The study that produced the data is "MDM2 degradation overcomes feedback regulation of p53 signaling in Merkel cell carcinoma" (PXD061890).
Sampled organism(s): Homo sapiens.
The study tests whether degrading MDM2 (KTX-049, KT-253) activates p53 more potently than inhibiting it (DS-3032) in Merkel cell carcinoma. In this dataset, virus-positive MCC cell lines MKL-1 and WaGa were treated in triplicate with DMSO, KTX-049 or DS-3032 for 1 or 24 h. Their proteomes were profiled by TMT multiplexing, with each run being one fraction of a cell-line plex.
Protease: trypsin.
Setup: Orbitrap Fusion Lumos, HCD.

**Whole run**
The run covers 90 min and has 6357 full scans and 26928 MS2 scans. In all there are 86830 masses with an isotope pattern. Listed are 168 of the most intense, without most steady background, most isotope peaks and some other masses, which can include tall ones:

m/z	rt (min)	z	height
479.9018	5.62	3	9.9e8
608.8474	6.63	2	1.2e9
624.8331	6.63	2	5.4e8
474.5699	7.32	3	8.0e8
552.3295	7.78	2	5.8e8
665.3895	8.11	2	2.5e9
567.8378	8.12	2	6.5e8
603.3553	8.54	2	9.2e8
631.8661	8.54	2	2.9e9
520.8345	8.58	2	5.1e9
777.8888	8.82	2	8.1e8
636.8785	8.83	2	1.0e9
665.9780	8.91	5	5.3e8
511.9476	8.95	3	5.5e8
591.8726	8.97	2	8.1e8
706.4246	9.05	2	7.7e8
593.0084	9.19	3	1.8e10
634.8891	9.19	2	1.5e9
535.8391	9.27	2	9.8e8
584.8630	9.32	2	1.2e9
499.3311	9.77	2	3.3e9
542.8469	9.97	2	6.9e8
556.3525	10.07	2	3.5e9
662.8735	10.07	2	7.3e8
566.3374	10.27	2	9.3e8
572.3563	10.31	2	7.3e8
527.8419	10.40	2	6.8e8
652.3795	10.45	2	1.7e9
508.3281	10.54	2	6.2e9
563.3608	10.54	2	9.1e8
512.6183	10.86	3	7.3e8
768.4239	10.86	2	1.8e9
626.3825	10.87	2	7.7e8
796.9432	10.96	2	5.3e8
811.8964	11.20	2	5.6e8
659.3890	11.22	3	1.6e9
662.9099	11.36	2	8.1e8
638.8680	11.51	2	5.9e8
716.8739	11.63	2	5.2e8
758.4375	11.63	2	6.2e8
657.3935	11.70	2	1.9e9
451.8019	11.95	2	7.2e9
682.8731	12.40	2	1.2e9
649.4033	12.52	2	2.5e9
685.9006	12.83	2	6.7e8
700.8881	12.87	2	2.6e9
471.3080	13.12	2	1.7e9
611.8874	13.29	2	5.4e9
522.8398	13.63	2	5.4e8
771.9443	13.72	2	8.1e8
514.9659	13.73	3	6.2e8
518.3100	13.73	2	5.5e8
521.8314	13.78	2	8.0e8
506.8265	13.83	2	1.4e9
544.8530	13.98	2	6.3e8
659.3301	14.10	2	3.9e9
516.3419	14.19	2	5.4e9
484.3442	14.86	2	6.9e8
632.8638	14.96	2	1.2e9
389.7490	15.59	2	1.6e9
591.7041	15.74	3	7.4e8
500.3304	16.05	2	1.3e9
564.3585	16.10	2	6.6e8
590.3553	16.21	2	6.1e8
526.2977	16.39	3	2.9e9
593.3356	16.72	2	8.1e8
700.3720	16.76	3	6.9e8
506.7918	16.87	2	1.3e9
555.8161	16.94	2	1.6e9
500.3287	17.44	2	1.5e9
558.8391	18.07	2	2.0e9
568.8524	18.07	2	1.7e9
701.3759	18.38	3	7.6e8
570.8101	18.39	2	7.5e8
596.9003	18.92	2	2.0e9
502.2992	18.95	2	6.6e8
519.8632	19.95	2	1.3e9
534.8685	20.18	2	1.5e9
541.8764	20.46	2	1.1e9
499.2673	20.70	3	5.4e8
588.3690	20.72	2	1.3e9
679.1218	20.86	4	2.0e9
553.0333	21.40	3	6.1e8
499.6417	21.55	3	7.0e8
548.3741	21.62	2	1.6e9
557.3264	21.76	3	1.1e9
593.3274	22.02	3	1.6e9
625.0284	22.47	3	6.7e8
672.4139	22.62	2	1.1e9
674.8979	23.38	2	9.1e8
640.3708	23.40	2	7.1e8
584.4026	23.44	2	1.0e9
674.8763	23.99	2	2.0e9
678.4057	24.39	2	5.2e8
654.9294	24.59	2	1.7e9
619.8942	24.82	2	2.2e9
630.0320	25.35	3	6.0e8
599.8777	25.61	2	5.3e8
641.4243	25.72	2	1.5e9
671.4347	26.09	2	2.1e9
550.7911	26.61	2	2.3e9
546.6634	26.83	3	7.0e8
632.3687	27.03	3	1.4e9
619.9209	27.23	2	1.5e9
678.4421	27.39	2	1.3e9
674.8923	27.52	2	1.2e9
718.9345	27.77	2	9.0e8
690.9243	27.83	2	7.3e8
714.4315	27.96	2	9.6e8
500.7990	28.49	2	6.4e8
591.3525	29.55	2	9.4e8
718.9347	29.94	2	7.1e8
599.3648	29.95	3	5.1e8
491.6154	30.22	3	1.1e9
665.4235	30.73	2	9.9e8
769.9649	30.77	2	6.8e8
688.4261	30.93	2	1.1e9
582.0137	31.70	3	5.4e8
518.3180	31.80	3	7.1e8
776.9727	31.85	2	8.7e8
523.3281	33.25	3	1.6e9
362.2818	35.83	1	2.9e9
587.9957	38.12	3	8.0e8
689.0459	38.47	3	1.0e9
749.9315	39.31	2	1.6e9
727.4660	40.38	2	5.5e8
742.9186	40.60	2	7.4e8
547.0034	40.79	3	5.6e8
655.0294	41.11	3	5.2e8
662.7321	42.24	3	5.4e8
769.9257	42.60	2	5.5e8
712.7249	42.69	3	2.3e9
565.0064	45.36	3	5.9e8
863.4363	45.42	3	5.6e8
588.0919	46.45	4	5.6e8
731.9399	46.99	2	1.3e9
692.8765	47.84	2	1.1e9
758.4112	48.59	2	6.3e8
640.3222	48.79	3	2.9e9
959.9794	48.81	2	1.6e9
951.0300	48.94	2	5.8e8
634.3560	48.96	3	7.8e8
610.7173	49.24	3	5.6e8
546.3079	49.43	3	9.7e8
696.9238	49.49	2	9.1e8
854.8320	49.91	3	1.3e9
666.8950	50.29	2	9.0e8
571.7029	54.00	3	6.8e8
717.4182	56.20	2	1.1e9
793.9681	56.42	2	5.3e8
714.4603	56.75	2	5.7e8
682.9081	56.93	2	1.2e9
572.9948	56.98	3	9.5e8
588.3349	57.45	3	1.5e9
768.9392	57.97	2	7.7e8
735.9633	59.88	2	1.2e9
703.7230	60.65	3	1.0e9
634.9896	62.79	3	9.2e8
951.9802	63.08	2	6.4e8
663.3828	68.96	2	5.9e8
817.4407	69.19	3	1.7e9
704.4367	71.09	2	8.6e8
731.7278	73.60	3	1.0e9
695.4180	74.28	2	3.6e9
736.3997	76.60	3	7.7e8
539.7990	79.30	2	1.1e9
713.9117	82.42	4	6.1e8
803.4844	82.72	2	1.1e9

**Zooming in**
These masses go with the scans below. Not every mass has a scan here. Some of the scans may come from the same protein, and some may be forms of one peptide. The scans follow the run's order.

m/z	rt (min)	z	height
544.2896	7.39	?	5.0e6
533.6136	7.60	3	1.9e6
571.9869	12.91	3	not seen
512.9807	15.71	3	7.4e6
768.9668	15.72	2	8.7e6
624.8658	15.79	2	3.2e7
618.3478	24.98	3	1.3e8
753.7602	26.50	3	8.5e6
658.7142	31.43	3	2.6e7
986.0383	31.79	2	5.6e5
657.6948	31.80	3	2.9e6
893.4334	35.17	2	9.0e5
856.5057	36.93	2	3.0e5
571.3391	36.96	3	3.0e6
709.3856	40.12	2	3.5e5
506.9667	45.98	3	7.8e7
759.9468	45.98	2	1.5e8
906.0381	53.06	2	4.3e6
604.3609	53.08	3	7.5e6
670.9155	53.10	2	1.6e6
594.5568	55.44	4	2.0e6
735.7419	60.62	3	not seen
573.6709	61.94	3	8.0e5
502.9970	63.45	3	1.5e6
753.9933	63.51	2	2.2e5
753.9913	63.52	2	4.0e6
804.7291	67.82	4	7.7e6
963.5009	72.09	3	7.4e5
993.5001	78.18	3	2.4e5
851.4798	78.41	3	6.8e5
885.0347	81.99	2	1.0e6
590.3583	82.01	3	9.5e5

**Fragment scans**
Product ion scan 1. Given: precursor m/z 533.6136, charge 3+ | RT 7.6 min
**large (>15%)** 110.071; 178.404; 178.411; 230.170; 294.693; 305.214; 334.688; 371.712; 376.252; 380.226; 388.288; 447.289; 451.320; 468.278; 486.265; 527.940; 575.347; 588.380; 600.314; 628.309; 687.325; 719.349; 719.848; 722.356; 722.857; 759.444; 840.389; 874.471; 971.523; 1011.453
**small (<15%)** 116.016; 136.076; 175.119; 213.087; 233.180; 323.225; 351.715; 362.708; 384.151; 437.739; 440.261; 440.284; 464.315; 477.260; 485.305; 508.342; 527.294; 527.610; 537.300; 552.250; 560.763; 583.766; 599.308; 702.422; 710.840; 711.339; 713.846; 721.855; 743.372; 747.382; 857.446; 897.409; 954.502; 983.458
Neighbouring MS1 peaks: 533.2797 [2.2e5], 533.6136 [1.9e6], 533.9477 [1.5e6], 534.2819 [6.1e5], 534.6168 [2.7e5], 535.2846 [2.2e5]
Putative IDs:
- [TMTpro]-YC[Carbamidomethyl]PN[Deamidated]GNHK[TMTpro]: secure
Labelled peaks: 451.320: y1 | 588.380: y2 | 294.693: y2++ | 702.422: y3 | 351.715: y3++ | 759.444: y4 | 380.226: y4++ | 874.471: y5 | 437.739: y5++ | 971.523: y6 | 486.265: y6++ | 468.278: b1 | 628.309: b2 | 840.389: b4 | 897.409: b5 | 1011.453: b6 | 371.712: y4-NH3++ | 857.446: y5-NH3 | 954.502: y6-NH3 | 440.284: a1 | 600.314: a2 | 983.458: a6 | 527.610: precursor-H2O+++ | 527.940: precursor-NH3+++ | 213.087: internal PN[Deamidated] | 384.151: internal PN[Deamidated]GN | 110.071: immonium H | 136.076: immonium Y | 305.214: intact tag

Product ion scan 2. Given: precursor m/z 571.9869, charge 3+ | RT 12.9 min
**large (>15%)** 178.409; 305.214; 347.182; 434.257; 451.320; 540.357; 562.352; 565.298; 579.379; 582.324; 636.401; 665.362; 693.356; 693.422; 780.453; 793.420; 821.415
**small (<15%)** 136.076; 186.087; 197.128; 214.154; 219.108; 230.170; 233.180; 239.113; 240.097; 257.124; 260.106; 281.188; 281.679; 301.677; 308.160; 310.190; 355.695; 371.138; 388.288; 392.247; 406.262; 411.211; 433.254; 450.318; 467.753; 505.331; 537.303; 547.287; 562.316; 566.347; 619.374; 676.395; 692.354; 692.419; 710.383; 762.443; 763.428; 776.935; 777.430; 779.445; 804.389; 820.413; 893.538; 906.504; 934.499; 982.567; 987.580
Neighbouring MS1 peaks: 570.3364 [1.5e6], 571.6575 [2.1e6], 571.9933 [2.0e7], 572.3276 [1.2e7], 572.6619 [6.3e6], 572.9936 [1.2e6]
Putative IDs:
- [TMTpro]-EMQQLSGGQK[TMTpro]: secure
Labelled peaks: 451.320: y1 | 579.379: y2 | 636.401: y3 | 693.422: y4 | 780.453: y5 | 893.538: y6 | 434.257: b1 | 565.298: b2 | 693.356: b3 | 821.415: b4 | 934.499: b5 | 562.352: y2-NH3 | 281.679: y2-NH3++ | 619.374: y3-NH3 | 310.190: y3-NH3++ | 676.395: y4-NH3 | 762.443: y5-H2O | 763.428: y5-NH3 | 547.287: b2-H2O | 804.389: b4-NH3 | 406.262: a1 | 537.303: a2 | 665.362: a3 | 793.420: a4 | 906.504: a5 | 186.087: internal GQ | 257.124: internal QQ | 260.106: internal MQ | 305.214: intact tag

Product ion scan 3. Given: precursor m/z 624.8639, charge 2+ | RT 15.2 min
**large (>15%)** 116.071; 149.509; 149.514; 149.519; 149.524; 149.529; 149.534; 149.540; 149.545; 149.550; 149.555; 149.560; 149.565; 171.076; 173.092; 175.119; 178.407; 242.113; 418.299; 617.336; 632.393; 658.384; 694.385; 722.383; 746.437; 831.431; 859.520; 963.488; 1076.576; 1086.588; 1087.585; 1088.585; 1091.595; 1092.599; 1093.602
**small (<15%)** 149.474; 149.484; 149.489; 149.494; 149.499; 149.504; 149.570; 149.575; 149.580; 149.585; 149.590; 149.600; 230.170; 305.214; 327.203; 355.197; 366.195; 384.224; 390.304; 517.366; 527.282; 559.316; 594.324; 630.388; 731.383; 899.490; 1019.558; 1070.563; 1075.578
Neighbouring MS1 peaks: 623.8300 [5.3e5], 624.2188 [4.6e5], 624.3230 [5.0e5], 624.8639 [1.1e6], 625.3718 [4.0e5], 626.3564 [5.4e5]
Putative IDs:
- [TMTpro]-IVDNLQSR: probable
Labelled peaks: 175.119: y1 | 617.336: y5 | 831.431: y7 | 418.299: b1 | 517.366: b2 | 632.393: b3 | 746.437: b4 | 859.520: b5 | 390.304: a1 | 305.214: intact tag

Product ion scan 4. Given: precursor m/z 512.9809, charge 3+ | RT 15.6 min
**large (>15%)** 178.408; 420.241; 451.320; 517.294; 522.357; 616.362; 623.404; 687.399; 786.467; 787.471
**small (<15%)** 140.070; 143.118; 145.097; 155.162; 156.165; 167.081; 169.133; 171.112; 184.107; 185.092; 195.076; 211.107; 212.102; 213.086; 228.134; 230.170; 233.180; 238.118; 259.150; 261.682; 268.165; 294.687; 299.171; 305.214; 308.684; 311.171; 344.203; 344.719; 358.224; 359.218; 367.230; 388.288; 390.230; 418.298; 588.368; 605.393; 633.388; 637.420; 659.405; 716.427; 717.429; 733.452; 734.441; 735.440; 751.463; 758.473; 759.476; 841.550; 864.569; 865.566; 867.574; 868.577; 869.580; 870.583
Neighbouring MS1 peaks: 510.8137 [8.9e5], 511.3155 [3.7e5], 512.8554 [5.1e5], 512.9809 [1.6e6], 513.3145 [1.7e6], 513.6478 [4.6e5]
Putative IDs:
- [TMTpro]-DPVAVQTAK[TMTpro]: secure
Labelled peaks: 451.320: y1 | 522.357: y2 | 261.682: y2++ | 623.404: y3 | 751.463: y4 | 420.241: b1 | 517.294: b2 | 616.362: b3 | 687.399: b4 | 786.467: b5 | 605.393: y3-H2O | 733.452: y4-H2O | 734.441: y4-NH3 | 367.230: y4-H2O++ | 588.368: a3 | 659.405: a4 | 758.473: a5 | 143.118: internal VA-CO | 171.112: internal VA | 228.134: internal VQ | 268.165: internal PVA | 299.171: internal AVQ | 305.214: intact tag

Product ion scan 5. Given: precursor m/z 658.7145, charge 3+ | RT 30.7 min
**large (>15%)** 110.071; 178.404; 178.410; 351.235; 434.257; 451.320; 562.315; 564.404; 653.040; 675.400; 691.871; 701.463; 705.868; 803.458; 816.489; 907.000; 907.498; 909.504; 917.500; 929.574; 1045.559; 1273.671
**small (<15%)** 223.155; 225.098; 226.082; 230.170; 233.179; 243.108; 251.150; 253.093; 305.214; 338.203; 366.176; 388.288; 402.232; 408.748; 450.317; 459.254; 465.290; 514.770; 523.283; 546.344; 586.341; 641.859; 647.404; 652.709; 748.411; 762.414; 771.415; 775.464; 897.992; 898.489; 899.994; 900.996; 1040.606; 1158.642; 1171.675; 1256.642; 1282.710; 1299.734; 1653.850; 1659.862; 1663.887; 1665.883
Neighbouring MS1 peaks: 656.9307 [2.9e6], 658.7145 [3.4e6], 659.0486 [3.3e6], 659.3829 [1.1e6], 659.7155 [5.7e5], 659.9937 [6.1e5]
Putative IDs:
- [TMTpro]-EQIQNQLDHLK[TMTpro]: secure
Labelled peaks: 451.320: y1 | 564.404: y2 | 701.463: y3 | 351.235: y3++ | 816.489: y4 | 408.748: y4++ | 929.574: y5 | 465.290: y5++ | 1171.675: y7 | 586.341: y7++ | 1299.734: y8 | 434.257: b1 | 562.315: b2 | 675.400: b3 | 803.458: b4 | 917.500: b5 | 1045.559: b6 | 1158.642: b7 | 1273.671: b8 | 705.868: b9++ | 762.414: b10++ | 1040.606: y6-NH3 | 1282.710: y8-NH3 | 641.859: y8-NH3++ | 1256.642: b8-NH3 | 647.404: a3 | 775.464: a4 | 652.709: precursor-H2O+++ | 653.040: precursor-NH3+++ | 223.155: internal HL-CO | 225.098: internal DH-CO | 243.108: internal QN | 251.150: internal HL | 253.093: internal DH | 366.176: internal LDH | 110.071: immonium H | 305.214: intact tag

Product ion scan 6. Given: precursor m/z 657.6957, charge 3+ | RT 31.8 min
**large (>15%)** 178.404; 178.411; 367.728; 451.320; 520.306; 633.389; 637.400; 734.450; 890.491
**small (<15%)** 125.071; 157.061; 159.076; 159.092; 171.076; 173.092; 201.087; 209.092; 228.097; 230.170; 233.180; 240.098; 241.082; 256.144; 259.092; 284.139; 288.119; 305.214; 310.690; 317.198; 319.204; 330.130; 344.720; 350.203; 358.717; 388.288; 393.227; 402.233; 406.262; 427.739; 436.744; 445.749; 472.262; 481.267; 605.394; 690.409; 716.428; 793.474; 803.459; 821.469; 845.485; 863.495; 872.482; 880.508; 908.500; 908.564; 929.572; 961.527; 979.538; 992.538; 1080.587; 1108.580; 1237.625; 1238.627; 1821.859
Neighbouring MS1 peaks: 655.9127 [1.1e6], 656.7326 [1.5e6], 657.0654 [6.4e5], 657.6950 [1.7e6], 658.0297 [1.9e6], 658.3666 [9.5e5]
Putative IDs:
- [TMTpro]-TNLTSSAEEPWK[TMTpro]: secure
Labelled peaks: 451.320: y1 | 637.400: y2 | 319.204: y2++ | 367.728: y3++ | 863.495: y4 | 992.538: y5 | 406.262: b1 | 520.306: b2 | 633.389: b3 | 821.469: b5 | 908.500: b6 | 979.538: b7 | 1108.580: b8 | 1237.625: b9 | 310.690: y2-NH3++ | 845.485: y4-H2O | 716.428: b4-H2O | 803.459: b5-H2O | 890.491: b6-H2O | 961.527: b7-H2O | 605.394: a3 | 793.474: a5 | 880.508: a6 | 1080.587: a8 | 159.076: internal SA | 173.092: internal AE-CO | 201.087: internal AE | 241.082: internal EE-H2O | 256.144: internal PW-CO | 259.092: internal EE | 284.139: internal PW | 288.119: internal SAE | 330.130: internal AEE | 159.092: immonium W | 305.214: intact tag | 1238.627: b9 isotope

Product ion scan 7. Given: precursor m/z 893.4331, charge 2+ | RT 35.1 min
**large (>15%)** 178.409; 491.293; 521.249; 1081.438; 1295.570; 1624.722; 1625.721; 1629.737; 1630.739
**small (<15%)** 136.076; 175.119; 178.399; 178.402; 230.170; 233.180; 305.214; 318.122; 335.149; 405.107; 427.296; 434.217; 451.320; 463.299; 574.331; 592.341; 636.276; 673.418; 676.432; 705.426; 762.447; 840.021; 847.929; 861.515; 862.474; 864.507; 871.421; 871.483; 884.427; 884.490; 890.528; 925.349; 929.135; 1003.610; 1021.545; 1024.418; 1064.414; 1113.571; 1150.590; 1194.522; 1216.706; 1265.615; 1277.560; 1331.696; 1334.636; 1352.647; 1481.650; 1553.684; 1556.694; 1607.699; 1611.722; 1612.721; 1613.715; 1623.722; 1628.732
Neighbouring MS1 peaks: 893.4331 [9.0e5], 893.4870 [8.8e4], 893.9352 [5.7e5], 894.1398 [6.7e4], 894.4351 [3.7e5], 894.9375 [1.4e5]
Putative IDs:
- [TMTpro]-WTIGVC[Carbamidomethyl]EDSVC[Carbamidomethyl]R: secure
Labelled peaks: 175.119: y1 | 335.149: y2 | 434.217: y3 | 521.249: y4 | 636.276: y5 | 925.349: y7 | 1024.418: y8 | 1081.438: y9 | 1194.522: y10 | 1295.570: y11 | 491.293: b1 | 592.341: b2 | 705.426: b3 | 762.447: b4 | 861.515: b5 | 1021.545: b6 | 1150.590: b7 | 1265.615: b8 | 1352.647: b9 | 318.122: y2-NH3 | 1064.414: y9-NH3 | 1277.560: y11-H2O | 574.331: b2-H2O | 1334.636: b9-H2O | 463.299: a1 | 884.427: precursor-H2O++ | 405.107: internal C[Carbamidomethyl]ED | 305.214: intact tag

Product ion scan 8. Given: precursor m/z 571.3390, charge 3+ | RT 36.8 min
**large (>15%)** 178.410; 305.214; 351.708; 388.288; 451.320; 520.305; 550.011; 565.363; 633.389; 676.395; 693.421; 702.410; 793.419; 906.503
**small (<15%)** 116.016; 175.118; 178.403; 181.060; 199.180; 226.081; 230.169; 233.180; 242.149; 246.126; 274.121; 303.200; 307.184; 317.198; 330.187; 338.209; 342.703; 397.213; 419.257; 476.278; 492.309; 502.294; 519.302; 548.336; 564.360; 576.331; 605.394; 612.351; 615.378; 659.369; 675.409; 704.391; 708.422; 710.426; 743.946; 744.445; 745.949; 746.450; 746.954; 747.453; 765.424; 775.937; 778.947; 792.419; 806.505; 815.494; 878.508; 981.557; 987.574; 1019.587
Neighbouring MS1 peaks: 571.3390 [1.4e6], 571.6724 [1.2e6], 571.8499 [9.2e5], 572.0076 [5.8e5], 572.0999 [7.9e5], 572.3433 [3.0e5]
Putative IDs:
- [TMTpro]-NTLC[Carbamidomethyl]LIQNK[TMTpro]: secure
Labelled peaks: 451.320: y1 | 565.363: y2 | 693.421: y3 | 806.505: y4 | 419.257: b1 | 520.305: b2 | 633.389: b3 | 793.419: b4 | 906.503: b5 | 1019.587: b6 | 548.336: y2-NH3 | 675.409: y3-H2O | 676.395: y3-NH3 | 502.294: b2-H2O | 615.378: b3-H2O | 492.309: a2 | 605.394: a3 | 765.424: a4 | 878.508: a5 | 242.149: internal IQ | 246.126: internal LC[Carbamidomethyl]-CO | 274.121: internal LC[Carbamidomethyl] | 305.214: intact tag

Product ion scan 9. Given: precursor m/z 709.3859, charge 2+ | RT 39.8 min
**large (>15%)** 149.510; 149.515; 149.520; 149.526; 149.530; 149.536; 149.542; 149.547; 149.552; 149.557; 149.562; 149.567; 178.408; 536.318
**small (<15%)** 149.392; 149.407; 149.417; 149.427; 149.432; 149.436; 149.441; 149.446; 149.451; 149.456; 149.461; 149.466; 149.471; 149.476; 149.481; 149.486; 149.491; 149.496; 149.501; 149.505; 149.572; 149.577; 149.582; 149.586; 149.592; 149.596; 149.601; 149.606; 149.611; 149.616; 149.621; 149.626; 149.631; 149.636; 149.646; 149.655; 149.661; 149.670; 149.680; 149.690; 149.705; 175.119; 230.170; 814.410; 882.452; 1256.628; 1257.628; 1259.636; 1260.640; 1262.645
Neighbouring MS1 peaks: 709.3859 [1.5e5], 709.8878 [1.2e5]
Putative IDs:
- [TMTpro]-AVEYDTLFR: probable
Labelled peaks: 175.119: y1 | 536.318: y4 | 814.410: y6 | 882.452: b5

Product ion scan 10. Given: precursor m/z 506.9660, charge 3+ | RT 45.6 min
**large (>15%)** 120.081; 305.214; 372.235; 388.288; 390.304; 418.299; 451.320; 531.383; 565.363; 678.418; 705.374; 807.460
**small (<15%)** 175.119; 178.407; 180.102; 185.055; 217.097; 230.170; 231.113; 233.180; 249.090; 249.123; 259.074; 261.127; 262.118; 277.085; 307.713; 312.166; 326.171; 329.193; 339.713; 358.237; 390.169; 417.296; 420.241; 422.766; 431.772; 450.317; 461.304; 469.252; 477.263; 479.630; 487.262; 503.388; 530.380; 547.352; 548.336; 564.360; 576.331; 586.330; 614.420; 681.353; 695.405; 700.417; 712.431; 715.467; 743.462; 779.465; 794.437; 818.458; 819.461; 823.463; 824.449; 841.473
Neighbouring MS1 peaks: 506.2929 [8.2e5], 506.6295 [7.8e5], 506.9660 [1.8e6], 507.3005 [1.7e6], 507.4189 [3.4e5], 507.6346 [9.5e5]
Putative IDs:
- [TMTpro]-ILM[Oxidation]EFNK[TMTpro]: secure
Labelled peaks: 451.320: y1 | 565.363: y2 | 712.431: y3 | 841.473: y4 | 418.299: b1 | 531.383: b2 | 678.418: b3 | 807.460: b4 | 547.352: y2-H2O | 548.336: y2-NH3 | 695.405: y3-NH3 | 823.463: y4-H2O | 824.449: y4-NH3 | 614.420: b3-CH4SO | 743.462: b4-CH4SO | 390.304: a1 | 503.388: a2 | 779.465: a4 | 249.090: internal M[Oxidation]E-CO | 259.074: internal M[Oxidation]E-H2O | 261.127: internal LM[Oxidation] | 262.118: internal FN | 277.085: internal M[Oxidation]E | 390.169: internal LM[Oxidation]E | 120.081: immonium F | 305.214: intact tag

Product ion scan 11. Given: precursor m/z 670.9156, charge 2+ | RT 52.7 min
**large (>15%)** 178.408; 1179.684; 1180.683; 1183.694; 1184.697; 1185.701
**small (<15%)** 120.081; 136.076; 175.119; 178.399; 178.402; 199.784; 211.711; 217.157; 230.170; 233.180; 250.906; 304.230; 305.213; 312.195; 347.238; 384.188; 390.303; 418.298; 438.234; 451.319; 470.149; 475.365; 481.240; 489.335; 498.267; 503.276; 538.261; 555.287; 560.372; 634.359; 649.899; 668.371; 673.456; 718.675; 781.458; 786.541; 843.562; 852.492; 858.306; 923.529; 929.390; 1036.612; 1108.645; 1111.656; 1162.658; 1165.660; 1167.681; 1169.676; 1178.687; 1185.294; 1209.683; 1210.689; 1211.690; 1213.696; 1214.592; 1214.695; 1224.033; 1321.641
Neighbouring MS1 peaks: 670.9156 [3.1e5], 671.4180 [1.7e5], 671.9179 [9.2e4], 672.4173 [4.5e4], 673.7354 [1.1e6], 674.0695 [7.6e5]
Putative IDs:
- [TMTpro]-LAALLGPPER: secure
Labelled peaks: 175.119: y1 | 498.267: y4 | 555.287: y5 | 668.371: y6 | 781.458: y7 | 852.492: y8 | 923.529: y9 | 418.298: b1 | 489.335: b2 | 560.372: b3 | 673.456: b4 | 786.541: b5 | 843.562: b6 | 384.188: y3-NH3 | 481.240: y4-NH3 | 538.261: y5-NH3 | 390.303: a1 | 305.213: intact tag

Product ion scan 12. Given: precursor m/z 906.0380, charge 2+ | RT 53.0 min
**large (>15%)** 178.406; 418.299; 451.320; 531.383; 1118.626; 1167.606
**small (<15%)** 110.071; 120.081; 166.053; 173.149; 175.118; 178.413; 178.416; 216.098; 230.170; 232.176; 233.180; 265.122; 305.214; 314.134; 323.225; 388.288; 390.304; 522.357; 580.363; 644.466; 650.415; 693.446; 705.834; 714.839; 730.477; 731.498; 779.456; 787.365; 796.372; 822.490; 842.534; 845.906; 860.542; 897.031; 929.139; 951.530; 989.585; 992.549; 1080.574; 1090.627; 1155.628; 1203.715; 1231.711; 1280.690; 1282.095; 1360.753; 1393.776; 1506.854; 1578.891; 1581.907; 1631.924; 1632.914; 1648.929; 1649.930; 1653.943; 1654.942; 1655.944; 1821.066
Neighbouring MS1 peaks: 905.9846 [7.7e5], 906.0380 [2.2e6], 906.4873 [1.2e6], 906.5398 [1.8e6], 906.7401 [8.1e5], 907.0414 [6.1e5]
Putative IDs:
- [TMTpro]-LLLSEEEIEK[TMTpro]: secure
Labelled peaks: 451.320: y1 | 580.363: y2 | 693.446: y3 | 822.490: y4 | 951.530: y5 | 1080.574: y6 | 1167.606: y7 | 1280.690: y8 | 1393.776: y9 | 418.299: b1 | 531.383: b2 | 644.466: b3 | 731.498: b4 | 860.542: b5 | 989.585: b6 | 1118.626: b7 | 1231.711: b8 | 1360.753: b9 | 842.534: b5-H2O | 390.304: a1 | 1090.627: a7 | 1203.715: a8 | 897.031: precursor-H2O++ | 305.214: intact tag

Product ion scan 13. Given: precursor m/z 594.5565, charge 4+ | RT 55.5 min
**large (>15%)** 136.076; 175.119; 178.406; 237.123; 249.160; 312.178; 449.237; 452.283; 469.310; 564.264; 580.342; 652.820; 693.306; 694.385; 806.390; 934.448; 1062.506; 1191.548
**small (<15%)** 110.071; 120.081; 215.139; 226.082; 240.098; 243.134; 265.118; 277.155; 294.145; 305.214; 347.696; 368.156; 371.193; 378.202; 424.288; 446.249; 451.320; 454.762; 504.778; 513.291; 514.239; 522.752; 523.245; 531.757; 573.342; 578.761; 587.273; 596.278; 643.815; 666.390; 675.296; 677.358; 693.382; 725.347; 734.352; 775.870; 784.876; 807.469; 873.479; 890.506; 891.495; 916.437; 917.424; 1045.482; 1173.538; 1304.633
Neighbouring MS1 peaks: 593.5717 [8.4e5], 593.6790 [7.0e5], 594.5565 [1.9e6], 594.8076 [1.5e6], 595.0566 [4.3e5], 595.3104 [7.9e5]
Putative IDs:
- [TMTpro]-FQNLTYLEQQLEDHHR: secure
Labelled peaks: 175.119: y1 | 312.178: y2 | 449.237: y3 | 564.264: y4 | 693.306: y5 | 806.390: y6 | 934.448: y7 | 1062.506: y8 | 531.757: y8++ | 1191.548: y9 | 596.278: y9++ | 1304.633: y10 | 652.820: y10++ | 734.352: y11++ | 784.876: y12++ | 452.283: b1 | 580.342: b2 | 694.385: b3 | 807.469: b4 | 675.296: y5-H2O | 916.437: y7-H2O | 917.424: y7-NH3 | 1045.482: y8-NH3 | 522.752: y8-H2O++ | 523.245: y8-NH3++ | 1173.538: y9-H2O | 587.273: y9-H2O++ | 643.815: y10-H2O++ | 725.347: y11-H2O++ | 775.870: y12-H2O++ | 677.358: b3-NH3 | 890.506: b5-H2O | 891.495: b5-NH3 | 424.288: a1 | 666.390: a3 | 215.139: internal LT | 237.123: internal TY-CO | 243.134: internal LE | 249.160: internal YL-CO | 265.118: internal TY | 277.155: internal YL | 371.193: internal LEQ | 378.202: internal LTY | 110.071: immonium H | 120.081: immonium F | 136.076: immonium Y | 305.214: intact tag

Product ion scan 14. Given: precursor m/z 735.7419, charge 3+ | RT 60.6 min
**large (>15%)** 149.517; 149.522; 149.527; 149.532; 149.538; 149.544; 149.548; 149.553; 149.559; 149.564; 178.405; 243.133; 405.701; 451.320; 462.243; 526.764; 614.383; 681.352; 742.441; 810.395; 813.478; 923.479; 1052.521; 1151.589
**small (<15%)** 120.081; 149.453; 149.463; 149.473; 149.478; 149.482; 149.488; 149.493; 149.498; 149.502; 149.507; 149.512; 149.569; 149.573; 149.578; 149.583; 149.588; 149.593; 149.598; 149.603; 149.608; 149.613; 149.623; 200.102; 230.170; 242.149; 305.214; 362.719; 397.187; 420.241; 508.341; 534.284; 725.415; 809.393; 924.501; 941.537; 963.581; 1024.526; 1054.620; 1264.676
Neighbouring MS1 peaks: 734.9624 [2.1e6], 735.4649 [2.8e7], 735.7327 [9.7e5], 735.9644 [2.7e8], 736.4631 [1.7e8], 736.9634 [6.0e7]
Putative IDs:
- [TMTpro]-DNFELEVLQAQYK[TMTpro]: secure
Labelled peaks: 451.320: y1 | 614.383: y2 | 742.441: y3 | 813.478: y4 | 941.537: y5 | 1054.620: y6 | 420.241: b1 | 534.284: b2 | 681.352: b3 | 810.395: b4 | 923.479: b5 | 1052.521: b6 | 1151.589: b7 | 1264.676: b8 | 725.415: y3-NH3 | 1024.526: a6 | 200.102: internal QA | 242.149: internal LQ | 243.133: internal EL | 120.081: immonium F | 305.214: intact tag

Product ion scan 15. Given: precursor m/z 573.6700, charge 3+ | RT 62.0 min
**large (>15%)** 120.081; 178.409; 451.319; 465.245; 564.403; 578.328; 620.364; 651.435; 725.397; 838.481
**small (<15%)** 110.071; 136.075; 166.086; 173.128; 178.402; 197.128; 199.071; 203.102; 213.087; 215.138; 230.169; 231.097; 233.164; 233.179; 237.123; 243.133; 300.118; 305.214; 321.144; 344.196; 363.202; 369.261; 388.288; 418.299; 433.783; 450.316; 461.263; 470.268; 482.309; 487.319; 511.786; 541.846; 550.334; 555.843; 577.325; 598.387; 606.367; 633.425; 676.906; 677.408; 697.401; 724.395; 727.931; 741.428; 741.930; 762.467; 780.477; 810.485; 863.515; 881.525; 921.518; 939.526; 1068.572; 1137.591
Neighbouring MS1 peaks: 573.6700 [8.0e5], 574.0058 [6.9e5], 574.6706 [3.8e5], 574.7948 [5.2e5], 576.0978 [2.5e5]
Putative IDs:
- [TMTpro]-C[Carbamidomethyl]LFLTESLK[TMTpro]: secure
Labelled peaks: 451.319: y1 | 564.403: y2 | 651.435: y3 | 780.477: y4 | 881.525: y5 | 465.245: b1 | 578.328: b2 | 725.397: b3 | 838.481: b4 | 939.526: b5 | 1068.572: b6 | 633.425: y3-H2O | 762.467: y4-H2O | 863.515: y5-H2O | 921.518: b5-H2O | 1137.591: b7-H2O | 550.334: a2 | 697.401: a3 | 810.485: a4 | 197.128: internal LT-H2O | 203.102: internal TE-CO | 213.087: internal TE-H2O | 215.138: internal LT | 231.097: internal TE | 120.081: immonium F | 305.214: intact tag

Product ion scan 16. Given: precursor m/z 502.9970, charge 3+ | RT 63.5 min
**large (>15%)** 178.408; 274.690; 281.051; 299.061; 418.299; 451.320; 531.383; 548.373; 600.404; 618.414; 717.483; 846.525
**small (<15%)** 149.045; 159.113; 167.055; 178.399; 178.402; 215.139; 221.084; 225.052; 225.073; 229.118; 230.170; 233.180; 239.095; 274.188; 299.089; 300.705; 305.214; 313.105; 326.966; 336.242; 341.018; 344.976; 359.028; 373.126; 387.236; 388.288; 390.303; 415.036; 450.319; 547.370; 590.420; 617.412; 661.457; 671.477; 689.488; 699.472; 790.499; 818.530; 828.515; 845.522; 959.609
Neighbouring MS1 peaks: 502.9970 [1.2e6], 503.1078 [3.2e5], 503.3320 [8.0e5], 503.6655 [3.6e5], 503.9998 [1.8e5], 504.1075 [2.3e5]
Putative IDs:
- [TMTpro]-ILSVELPK[TMTpro]: secure
Labelled peaks: 451.320: y1 | 548.373: y2 | 274.690: y2++ | 661.457: y3 | 790.499: y4 | 418.299: b1 | 531.383: b2 | 618.414: b3 | 717.483: b4 | 846.525: b5 | 959.609: b6 | 387.236: y4-NH3++ | 600.404: b3-H2O | 699.472: b4-H2O | 828.515: b5-H2O | 390.303: a1 | 590.420: a3 | 689.488: a4 | 818.530: a5 | 229.118: internal VE | 305.214: intact tag

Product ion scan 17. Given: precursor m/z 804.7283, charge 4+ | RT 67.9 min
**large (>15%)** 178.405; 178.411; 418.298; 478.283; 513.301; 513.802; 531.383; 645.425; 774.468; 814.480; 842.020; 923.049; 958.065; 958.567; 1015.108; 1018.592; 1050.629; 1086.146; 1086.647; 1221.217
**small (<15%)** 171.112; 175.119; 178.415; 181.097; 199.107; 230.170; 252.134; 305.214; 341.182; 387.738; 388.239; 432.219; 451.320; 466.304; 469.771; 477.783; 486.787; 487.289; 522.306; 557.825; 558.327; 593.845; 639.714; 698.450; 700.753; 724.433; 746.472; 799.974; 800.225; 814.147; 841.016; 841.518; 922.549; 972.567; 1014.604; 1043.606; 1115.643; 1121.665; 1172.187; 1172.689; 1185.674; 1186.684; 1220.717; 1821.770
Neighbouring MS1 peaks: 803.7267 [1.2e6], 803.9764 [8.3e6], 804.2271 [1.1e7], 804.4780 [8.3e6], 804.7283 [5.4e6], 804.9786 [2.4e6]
Putative IDs: no reliable match
Part of the spectrum fits: [TMTpro]-IINEPTAAAIAYGLDK[TMTpro]K[TMTpro]VGAER, charge 4, m/z 803.98; its peaks: 175.119: y1 | 432.219: y4 | 531.383: b2 | 645.425: b3 | 774.468: b4 | 972.567: b6 | 1043.606: b7 | 1185.674: b9

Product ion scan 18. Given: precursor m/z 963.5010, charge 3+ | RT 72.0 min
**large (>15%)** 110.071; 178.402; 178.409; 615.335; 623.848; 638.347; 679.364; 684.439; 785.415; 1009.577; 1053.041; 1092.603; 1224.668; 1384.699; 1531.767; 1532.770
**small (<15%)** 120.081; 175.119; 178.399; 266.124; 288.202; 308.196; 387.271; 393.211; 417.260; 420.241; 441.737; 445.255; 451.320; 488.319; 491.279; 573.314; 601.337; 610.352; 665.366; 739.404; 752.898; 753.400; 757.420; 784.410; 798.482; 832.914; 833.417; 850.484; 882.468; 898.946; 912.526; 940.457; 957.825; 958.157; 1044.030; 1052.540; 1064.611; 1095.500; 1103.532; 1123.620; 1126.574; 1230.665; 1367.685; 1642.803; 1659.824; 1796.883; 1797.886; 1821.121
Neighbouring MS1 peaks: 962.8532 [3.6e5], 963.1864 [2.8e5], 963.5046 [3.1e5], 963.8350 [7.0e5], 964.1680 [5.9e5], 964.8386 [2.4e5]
Putative IDs:
- [TMTpro]-DAFFPPLHQFC[Carbamidomethyl]TNPNNPVTVIR: secure
Labelled peaks: 175.119: y1 | 288.202: y2 | 387.271: y3 | 488.319: y4 | 684.439: y6 | 798.482: y7 | 912.526: y8 | 1009.577: y9 | 1123.620: y10 | 1224.668: y11 | 1384.699: y12 | 1531.767: y13 | 1659.824: y14 | 1796.883: y15 | 898.946: y15++ | 1052.540: y18++ | 420.241: b1 | 491.279: b2 | 638.347: b3 | 785.415: b4 | 882.468: b5 | 1092.603: b7 | 615.335: b8++ | 679.364: b9++ | 752.898: b10++ | 832.914: b11++ | 940.457: b13++ | 1642.803: y14-NH3 | 1044.030: y18-NH3++ | 610.352: a3 | 757.420: a4 | 1064.611: a7 | 957.825: precursor-NH3+++ | 266.124: internal HQ | 308.196: internal PPL | 445.255: internal PPLH | 573.314: internal PPLHQ | 110.071: immonium H | 120.081: immonium F | 753.400: b10++ isotope | 833.417: b11++ isotope | 958.157: precursor-NH3+++ isotope | 1053.041: y18++ isotope | 1532.770: y13 isotope | 1797.886: y15 isotope

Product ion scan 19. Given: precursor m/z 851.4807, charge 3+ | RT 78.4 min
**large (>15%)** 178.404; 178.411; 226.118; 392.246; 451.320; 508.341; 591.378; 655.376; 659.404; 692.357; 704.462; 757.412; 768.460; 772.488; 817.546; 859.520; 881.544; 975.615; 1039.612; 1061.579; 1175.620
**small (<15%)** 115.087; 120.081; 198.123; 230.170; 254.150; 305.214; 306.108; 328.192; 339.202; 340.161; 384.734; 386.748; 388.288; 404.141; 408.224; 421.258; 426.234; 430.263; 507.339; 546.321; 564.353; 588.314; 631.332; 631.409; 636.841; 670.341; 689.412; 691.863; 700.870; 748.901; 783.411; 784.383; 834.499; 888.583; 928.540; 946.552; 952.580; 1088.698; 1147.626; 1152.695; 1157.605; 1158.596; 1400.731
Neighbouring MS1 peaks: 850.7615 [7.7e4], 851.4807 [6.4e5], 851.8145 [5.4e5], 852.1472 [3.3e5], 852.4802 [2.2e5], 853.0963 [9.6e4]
Putative IDs:
- [TMTpro]-SPGLLSSDNPQLSALLM[Oxidation]GK[TMTpro]: secure
Labelled peaks: 451.320: y1 | 508.341: y2 | 655.376: y3 | 328.192: y3++ | 768.460: y4 | 384.734: y4++ | 881.544: y5 | 952.580: y6 | 1039.612: y7 | 1152.695: y8 | 689.412: y10++ | 392.246: b1 | 546.321: b3 | 659.404: b4 | 772.488: b5 | 859.520: b6 | 946.552: b7 | 1061.579: b8 | 1175.620: b9 | 1400.731: b11 | 591.378: y3-CH4SO | 704.462: y4-CH4SO | 817.546: y5-CH4SO | 888.583: y6-CH4SO | 975.615: y7-CH4SO | 1088.698: y8-CH4SO | 928.540: b7-H2O | 1157.605: b9-H2O | 1158.596: b9-NH3 | 631.409: a4 | 1147.626: a9 | 198.123: internal PQ-CO | 226.118: internal PQ | 339.202: internal PQL | 340.161: internal NPQ | 404.141: internal SSDN | 426.234: internal PQLS | 305.214: intact tag

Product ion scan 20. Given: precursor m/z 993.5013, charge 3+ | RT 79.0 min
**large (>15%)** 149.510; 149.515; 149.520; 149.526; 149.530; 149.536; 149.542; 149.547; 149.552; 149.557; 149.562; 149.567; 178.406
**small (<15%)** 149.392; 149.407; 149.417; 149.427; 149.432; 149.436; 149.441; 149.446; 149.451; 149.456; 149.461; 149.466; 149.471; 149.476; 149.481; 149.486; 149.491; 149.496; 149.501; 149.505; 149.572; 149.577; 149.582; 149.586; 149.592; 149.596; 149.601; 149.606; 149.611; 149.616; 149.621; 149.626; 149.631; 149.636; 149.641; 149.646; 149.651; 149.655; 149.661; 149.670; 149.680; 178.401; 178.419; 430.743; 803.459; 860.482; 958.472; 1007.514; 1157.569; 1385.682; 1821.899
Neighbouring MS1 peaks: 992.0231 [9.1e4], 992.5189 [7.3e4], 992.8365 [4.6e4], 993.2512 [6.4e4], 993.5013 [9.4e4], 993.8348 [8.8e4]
Putative IDs:
- [TMTpro]-LQEQGM[Oxidation]LGTSVEDIAQFLHQEER: favoured
Labelled peaks: 958.472: y7 | 1157.569: y9 | 1385.682: y11 | 803.459: b4 | 860.482: b5 | 1007.514: b6

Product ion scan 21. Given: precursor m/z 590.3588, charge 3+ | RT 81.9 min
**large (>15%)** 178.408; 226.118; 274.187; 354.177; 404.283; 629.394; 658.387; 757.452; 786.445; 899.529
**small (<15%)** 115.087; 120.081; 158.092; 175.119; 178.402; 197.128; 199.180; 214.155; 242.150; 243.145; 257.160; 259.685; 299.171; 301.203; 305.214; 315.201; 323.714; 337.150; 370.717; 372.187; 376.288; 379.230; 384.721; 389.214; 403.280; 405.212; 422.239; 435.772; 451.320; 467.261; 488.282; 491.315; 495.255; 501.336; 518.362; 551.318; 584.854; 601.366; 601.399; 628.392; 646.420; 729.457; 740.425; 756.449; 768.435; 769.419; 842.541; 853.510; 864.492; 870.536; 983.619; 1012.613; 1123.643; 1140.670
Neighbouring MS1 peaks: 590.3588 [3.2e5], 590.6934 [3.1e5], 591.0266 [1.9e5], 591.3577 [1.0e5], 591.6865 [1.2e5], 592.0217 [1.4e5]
Putative IDs:
- [TMTpro]-VPQQILQGLVDVR: secure
Labelled peaks: 175.119: y1 | 274.187: y2 | 389.214: y3 | 488.282: y4 | 601.366: y5 | 658.387: y6 | 786.445: y7 | 899.529: y8 | 1012.613: y9 | 1140.670: y10 | 404.283: b1 | 501.336: b2 | 629.394: b3 | 757.452: b4 | 870.536: b5 | 983.619: b6 | 158.092: y1-NH3 | 257.160: y2-NH3 | 372.187: y3-NH3 | 768.435: y7-H2O | 769.419: y7-NH3 | 384.721: y7-H2O++ | 1123.643: y10-NH3 | 740.425: b4-NH3 | 853.510: b5-NH3 | 376.288: a1 | 601.399: a3 | 729.457: a4 | 842.541: a5 | 214.155: internal QI-CO | 226.118: internal PQ | 242.150: internal QI | 299.171: internal LQG | 354.177: internal PQQ | 467.261: internal PQQI | 305.214: intact tag

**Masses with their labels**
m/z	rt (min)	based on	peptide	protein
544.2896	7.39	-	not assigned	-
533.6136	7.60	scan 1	[TMTpro]-YC[Carbamidomethyl]PN[Deamidated]GNHK[TMTpro]	VRK2
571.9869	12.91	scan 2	[TMTpro]-EMQQLSGGQK[TMTpro]	SMC3
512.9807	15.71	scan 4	[TMTpro]-DPVAVQTAK[TMTpro]	VRK2
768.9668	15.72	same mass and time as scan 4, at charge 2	[TMTpro]-DPVAVQTAK[TMTpro]	VRK2
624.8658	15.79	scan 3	[TMTpro]-IVDNLQSR	PPCS
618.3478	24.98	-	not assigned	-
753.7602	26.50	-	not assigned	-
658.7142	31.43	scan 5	[TMTpro]-EQIQNQLDHLK[TMTpro]	TRIM27
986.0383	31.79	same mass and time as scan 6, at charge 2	[TMTpro]-TNLTSSAEEPWK[TMTpro]	KDM6A
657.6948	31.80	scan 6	[TMTpro]-TNLTSSAEEPWK[TMTpro]	KDM6A
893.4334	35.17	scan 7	[TMTpro]-WTIGVC[Carbamidomethyl]EDSVC[Carbamidomethyl]R	TRIM27
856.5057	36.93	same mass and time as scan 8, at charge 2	[TMTpro]-NTLC[Carbamidomethyl]LIQNK[TMTpro]	CLUAP1
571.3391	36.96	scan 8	[TMTpro]-NTLC[Carbamidomethyl]LIQNK[TMTpro]	CLUAP1
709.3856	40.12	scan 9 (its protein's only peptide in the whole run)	[TMTpro]-AVEYDTLFR	AP1G2 (rests on one peptide)
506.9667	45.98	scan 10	[TMTpro]-ILM[Oxidation]EFNK[TMTpro]	SMC3
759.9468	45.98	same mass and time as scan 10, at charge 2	[TMTpro]-ILM[Oxidation]EFNK[TMTpro]	SMC3
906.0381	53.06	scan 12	[TMTpro]-LLLSEEEIEK[TMTpro]	PPCS
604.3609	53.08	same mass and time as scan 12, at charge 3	[TMTpro]-LLLSEEEIEK[TMTpro]	PPCS
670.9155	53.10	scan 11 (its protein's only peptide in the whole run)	[TMTpro]-LAALLGPPER	CMPK2 (rests on one peptide)
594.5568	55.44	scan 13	[TMTpro]-FQNLTYLEQQLEDHHR	CLUAP1
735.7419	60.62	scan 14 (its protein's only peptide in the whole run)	[TMTpro]-DNFELEVLQAQYK[TMTpro]	ATRIP (rests on one peptide)
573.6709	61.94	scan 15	[TMTpro]-C[Carbamidomethyl]LFLTESLK[TMTpro]	TRIM27
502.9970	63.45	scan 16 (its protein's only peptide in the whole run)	[TMTpro]-ILSVELPK[TMTpro]	GINS3 (rests on one peptide)
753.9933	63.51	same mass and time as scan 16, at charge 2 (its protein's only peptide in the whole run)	[TMTpro]-ILSVELPK[TMTpro]	GINS3 (rests on one peptide)
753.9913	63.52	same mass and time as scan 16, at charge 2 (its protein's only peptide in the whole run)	[TMTpro]-ILSVELPK[TMTpro]	GINS3 (rests on one peptide)
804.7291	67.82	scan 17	not assigned	-
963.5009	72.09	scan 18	[TMTpro]-DAFFPPLHQFC[Carbamidomethyl]TNPNNPVTVIR	KDM6A
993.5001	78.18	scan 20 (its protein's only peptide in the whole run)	[TMTpro]-LQEQGM[Oxidation]LGTSVEDIAQFLHQEER (uncertain)	ARFGEF2, if the peptide is right (rests on one peptide)
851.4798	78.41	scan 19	[TMTpro]-SPGLLSSDNPQLSALLM[Oxidation]GK[TMTpro]	KDM6A
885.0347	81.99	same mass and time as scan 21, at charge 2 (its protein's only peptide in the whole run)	[TMTpro]-VPQQILQGLVDVR	ABHD6 (rests on one peptide)
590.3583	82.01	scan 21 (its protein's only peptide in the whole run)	[TMTpro]-VPQQILQGLVDVR	ABHD6 (rests on one peptide)

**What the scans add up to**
- Scans 1 and 4: 2 peptides of Serine/threonine-protein kinase VRK2 (VRK2, Q86Y07). These scans cover residues 193-200 and 256-264 of its 508 residues.
- Scans 2 and 10: 2 peptides of Structural maintenance of chromosomes protein 3 (SMC3, Q9UQE7). These scans cover residues 572-578 and 1111-1120 of its 1217 residues.
- Scans 3 and 12: 2 peptides of Phosphopantothenate--cysteine ligase (PPCS, Q9HAB8). These scans cover residues 278-287 and 295-302 of its 311 residues.
- Scans 5, 7 and 15: 3 peptides of Zinc finger protein RFP (TRIM27, P14373). These scans cover residues 141-151, 284-292 and 383-394 of its 513 residues.
- Scans 6, 18 and 19: 3 peptides of Lysine-specific demethylase 6A (KDM6A, O15550). These scans cover residues 622-633, 769-787 and 950-971 of its 1401 residues.
- Scans 8 and 13: 2 peptides of Clusterin-associated protein 1 (CLUAP1, Q96AJ1). These scans cover residues 263-278 and 289-297 of its 413 residues.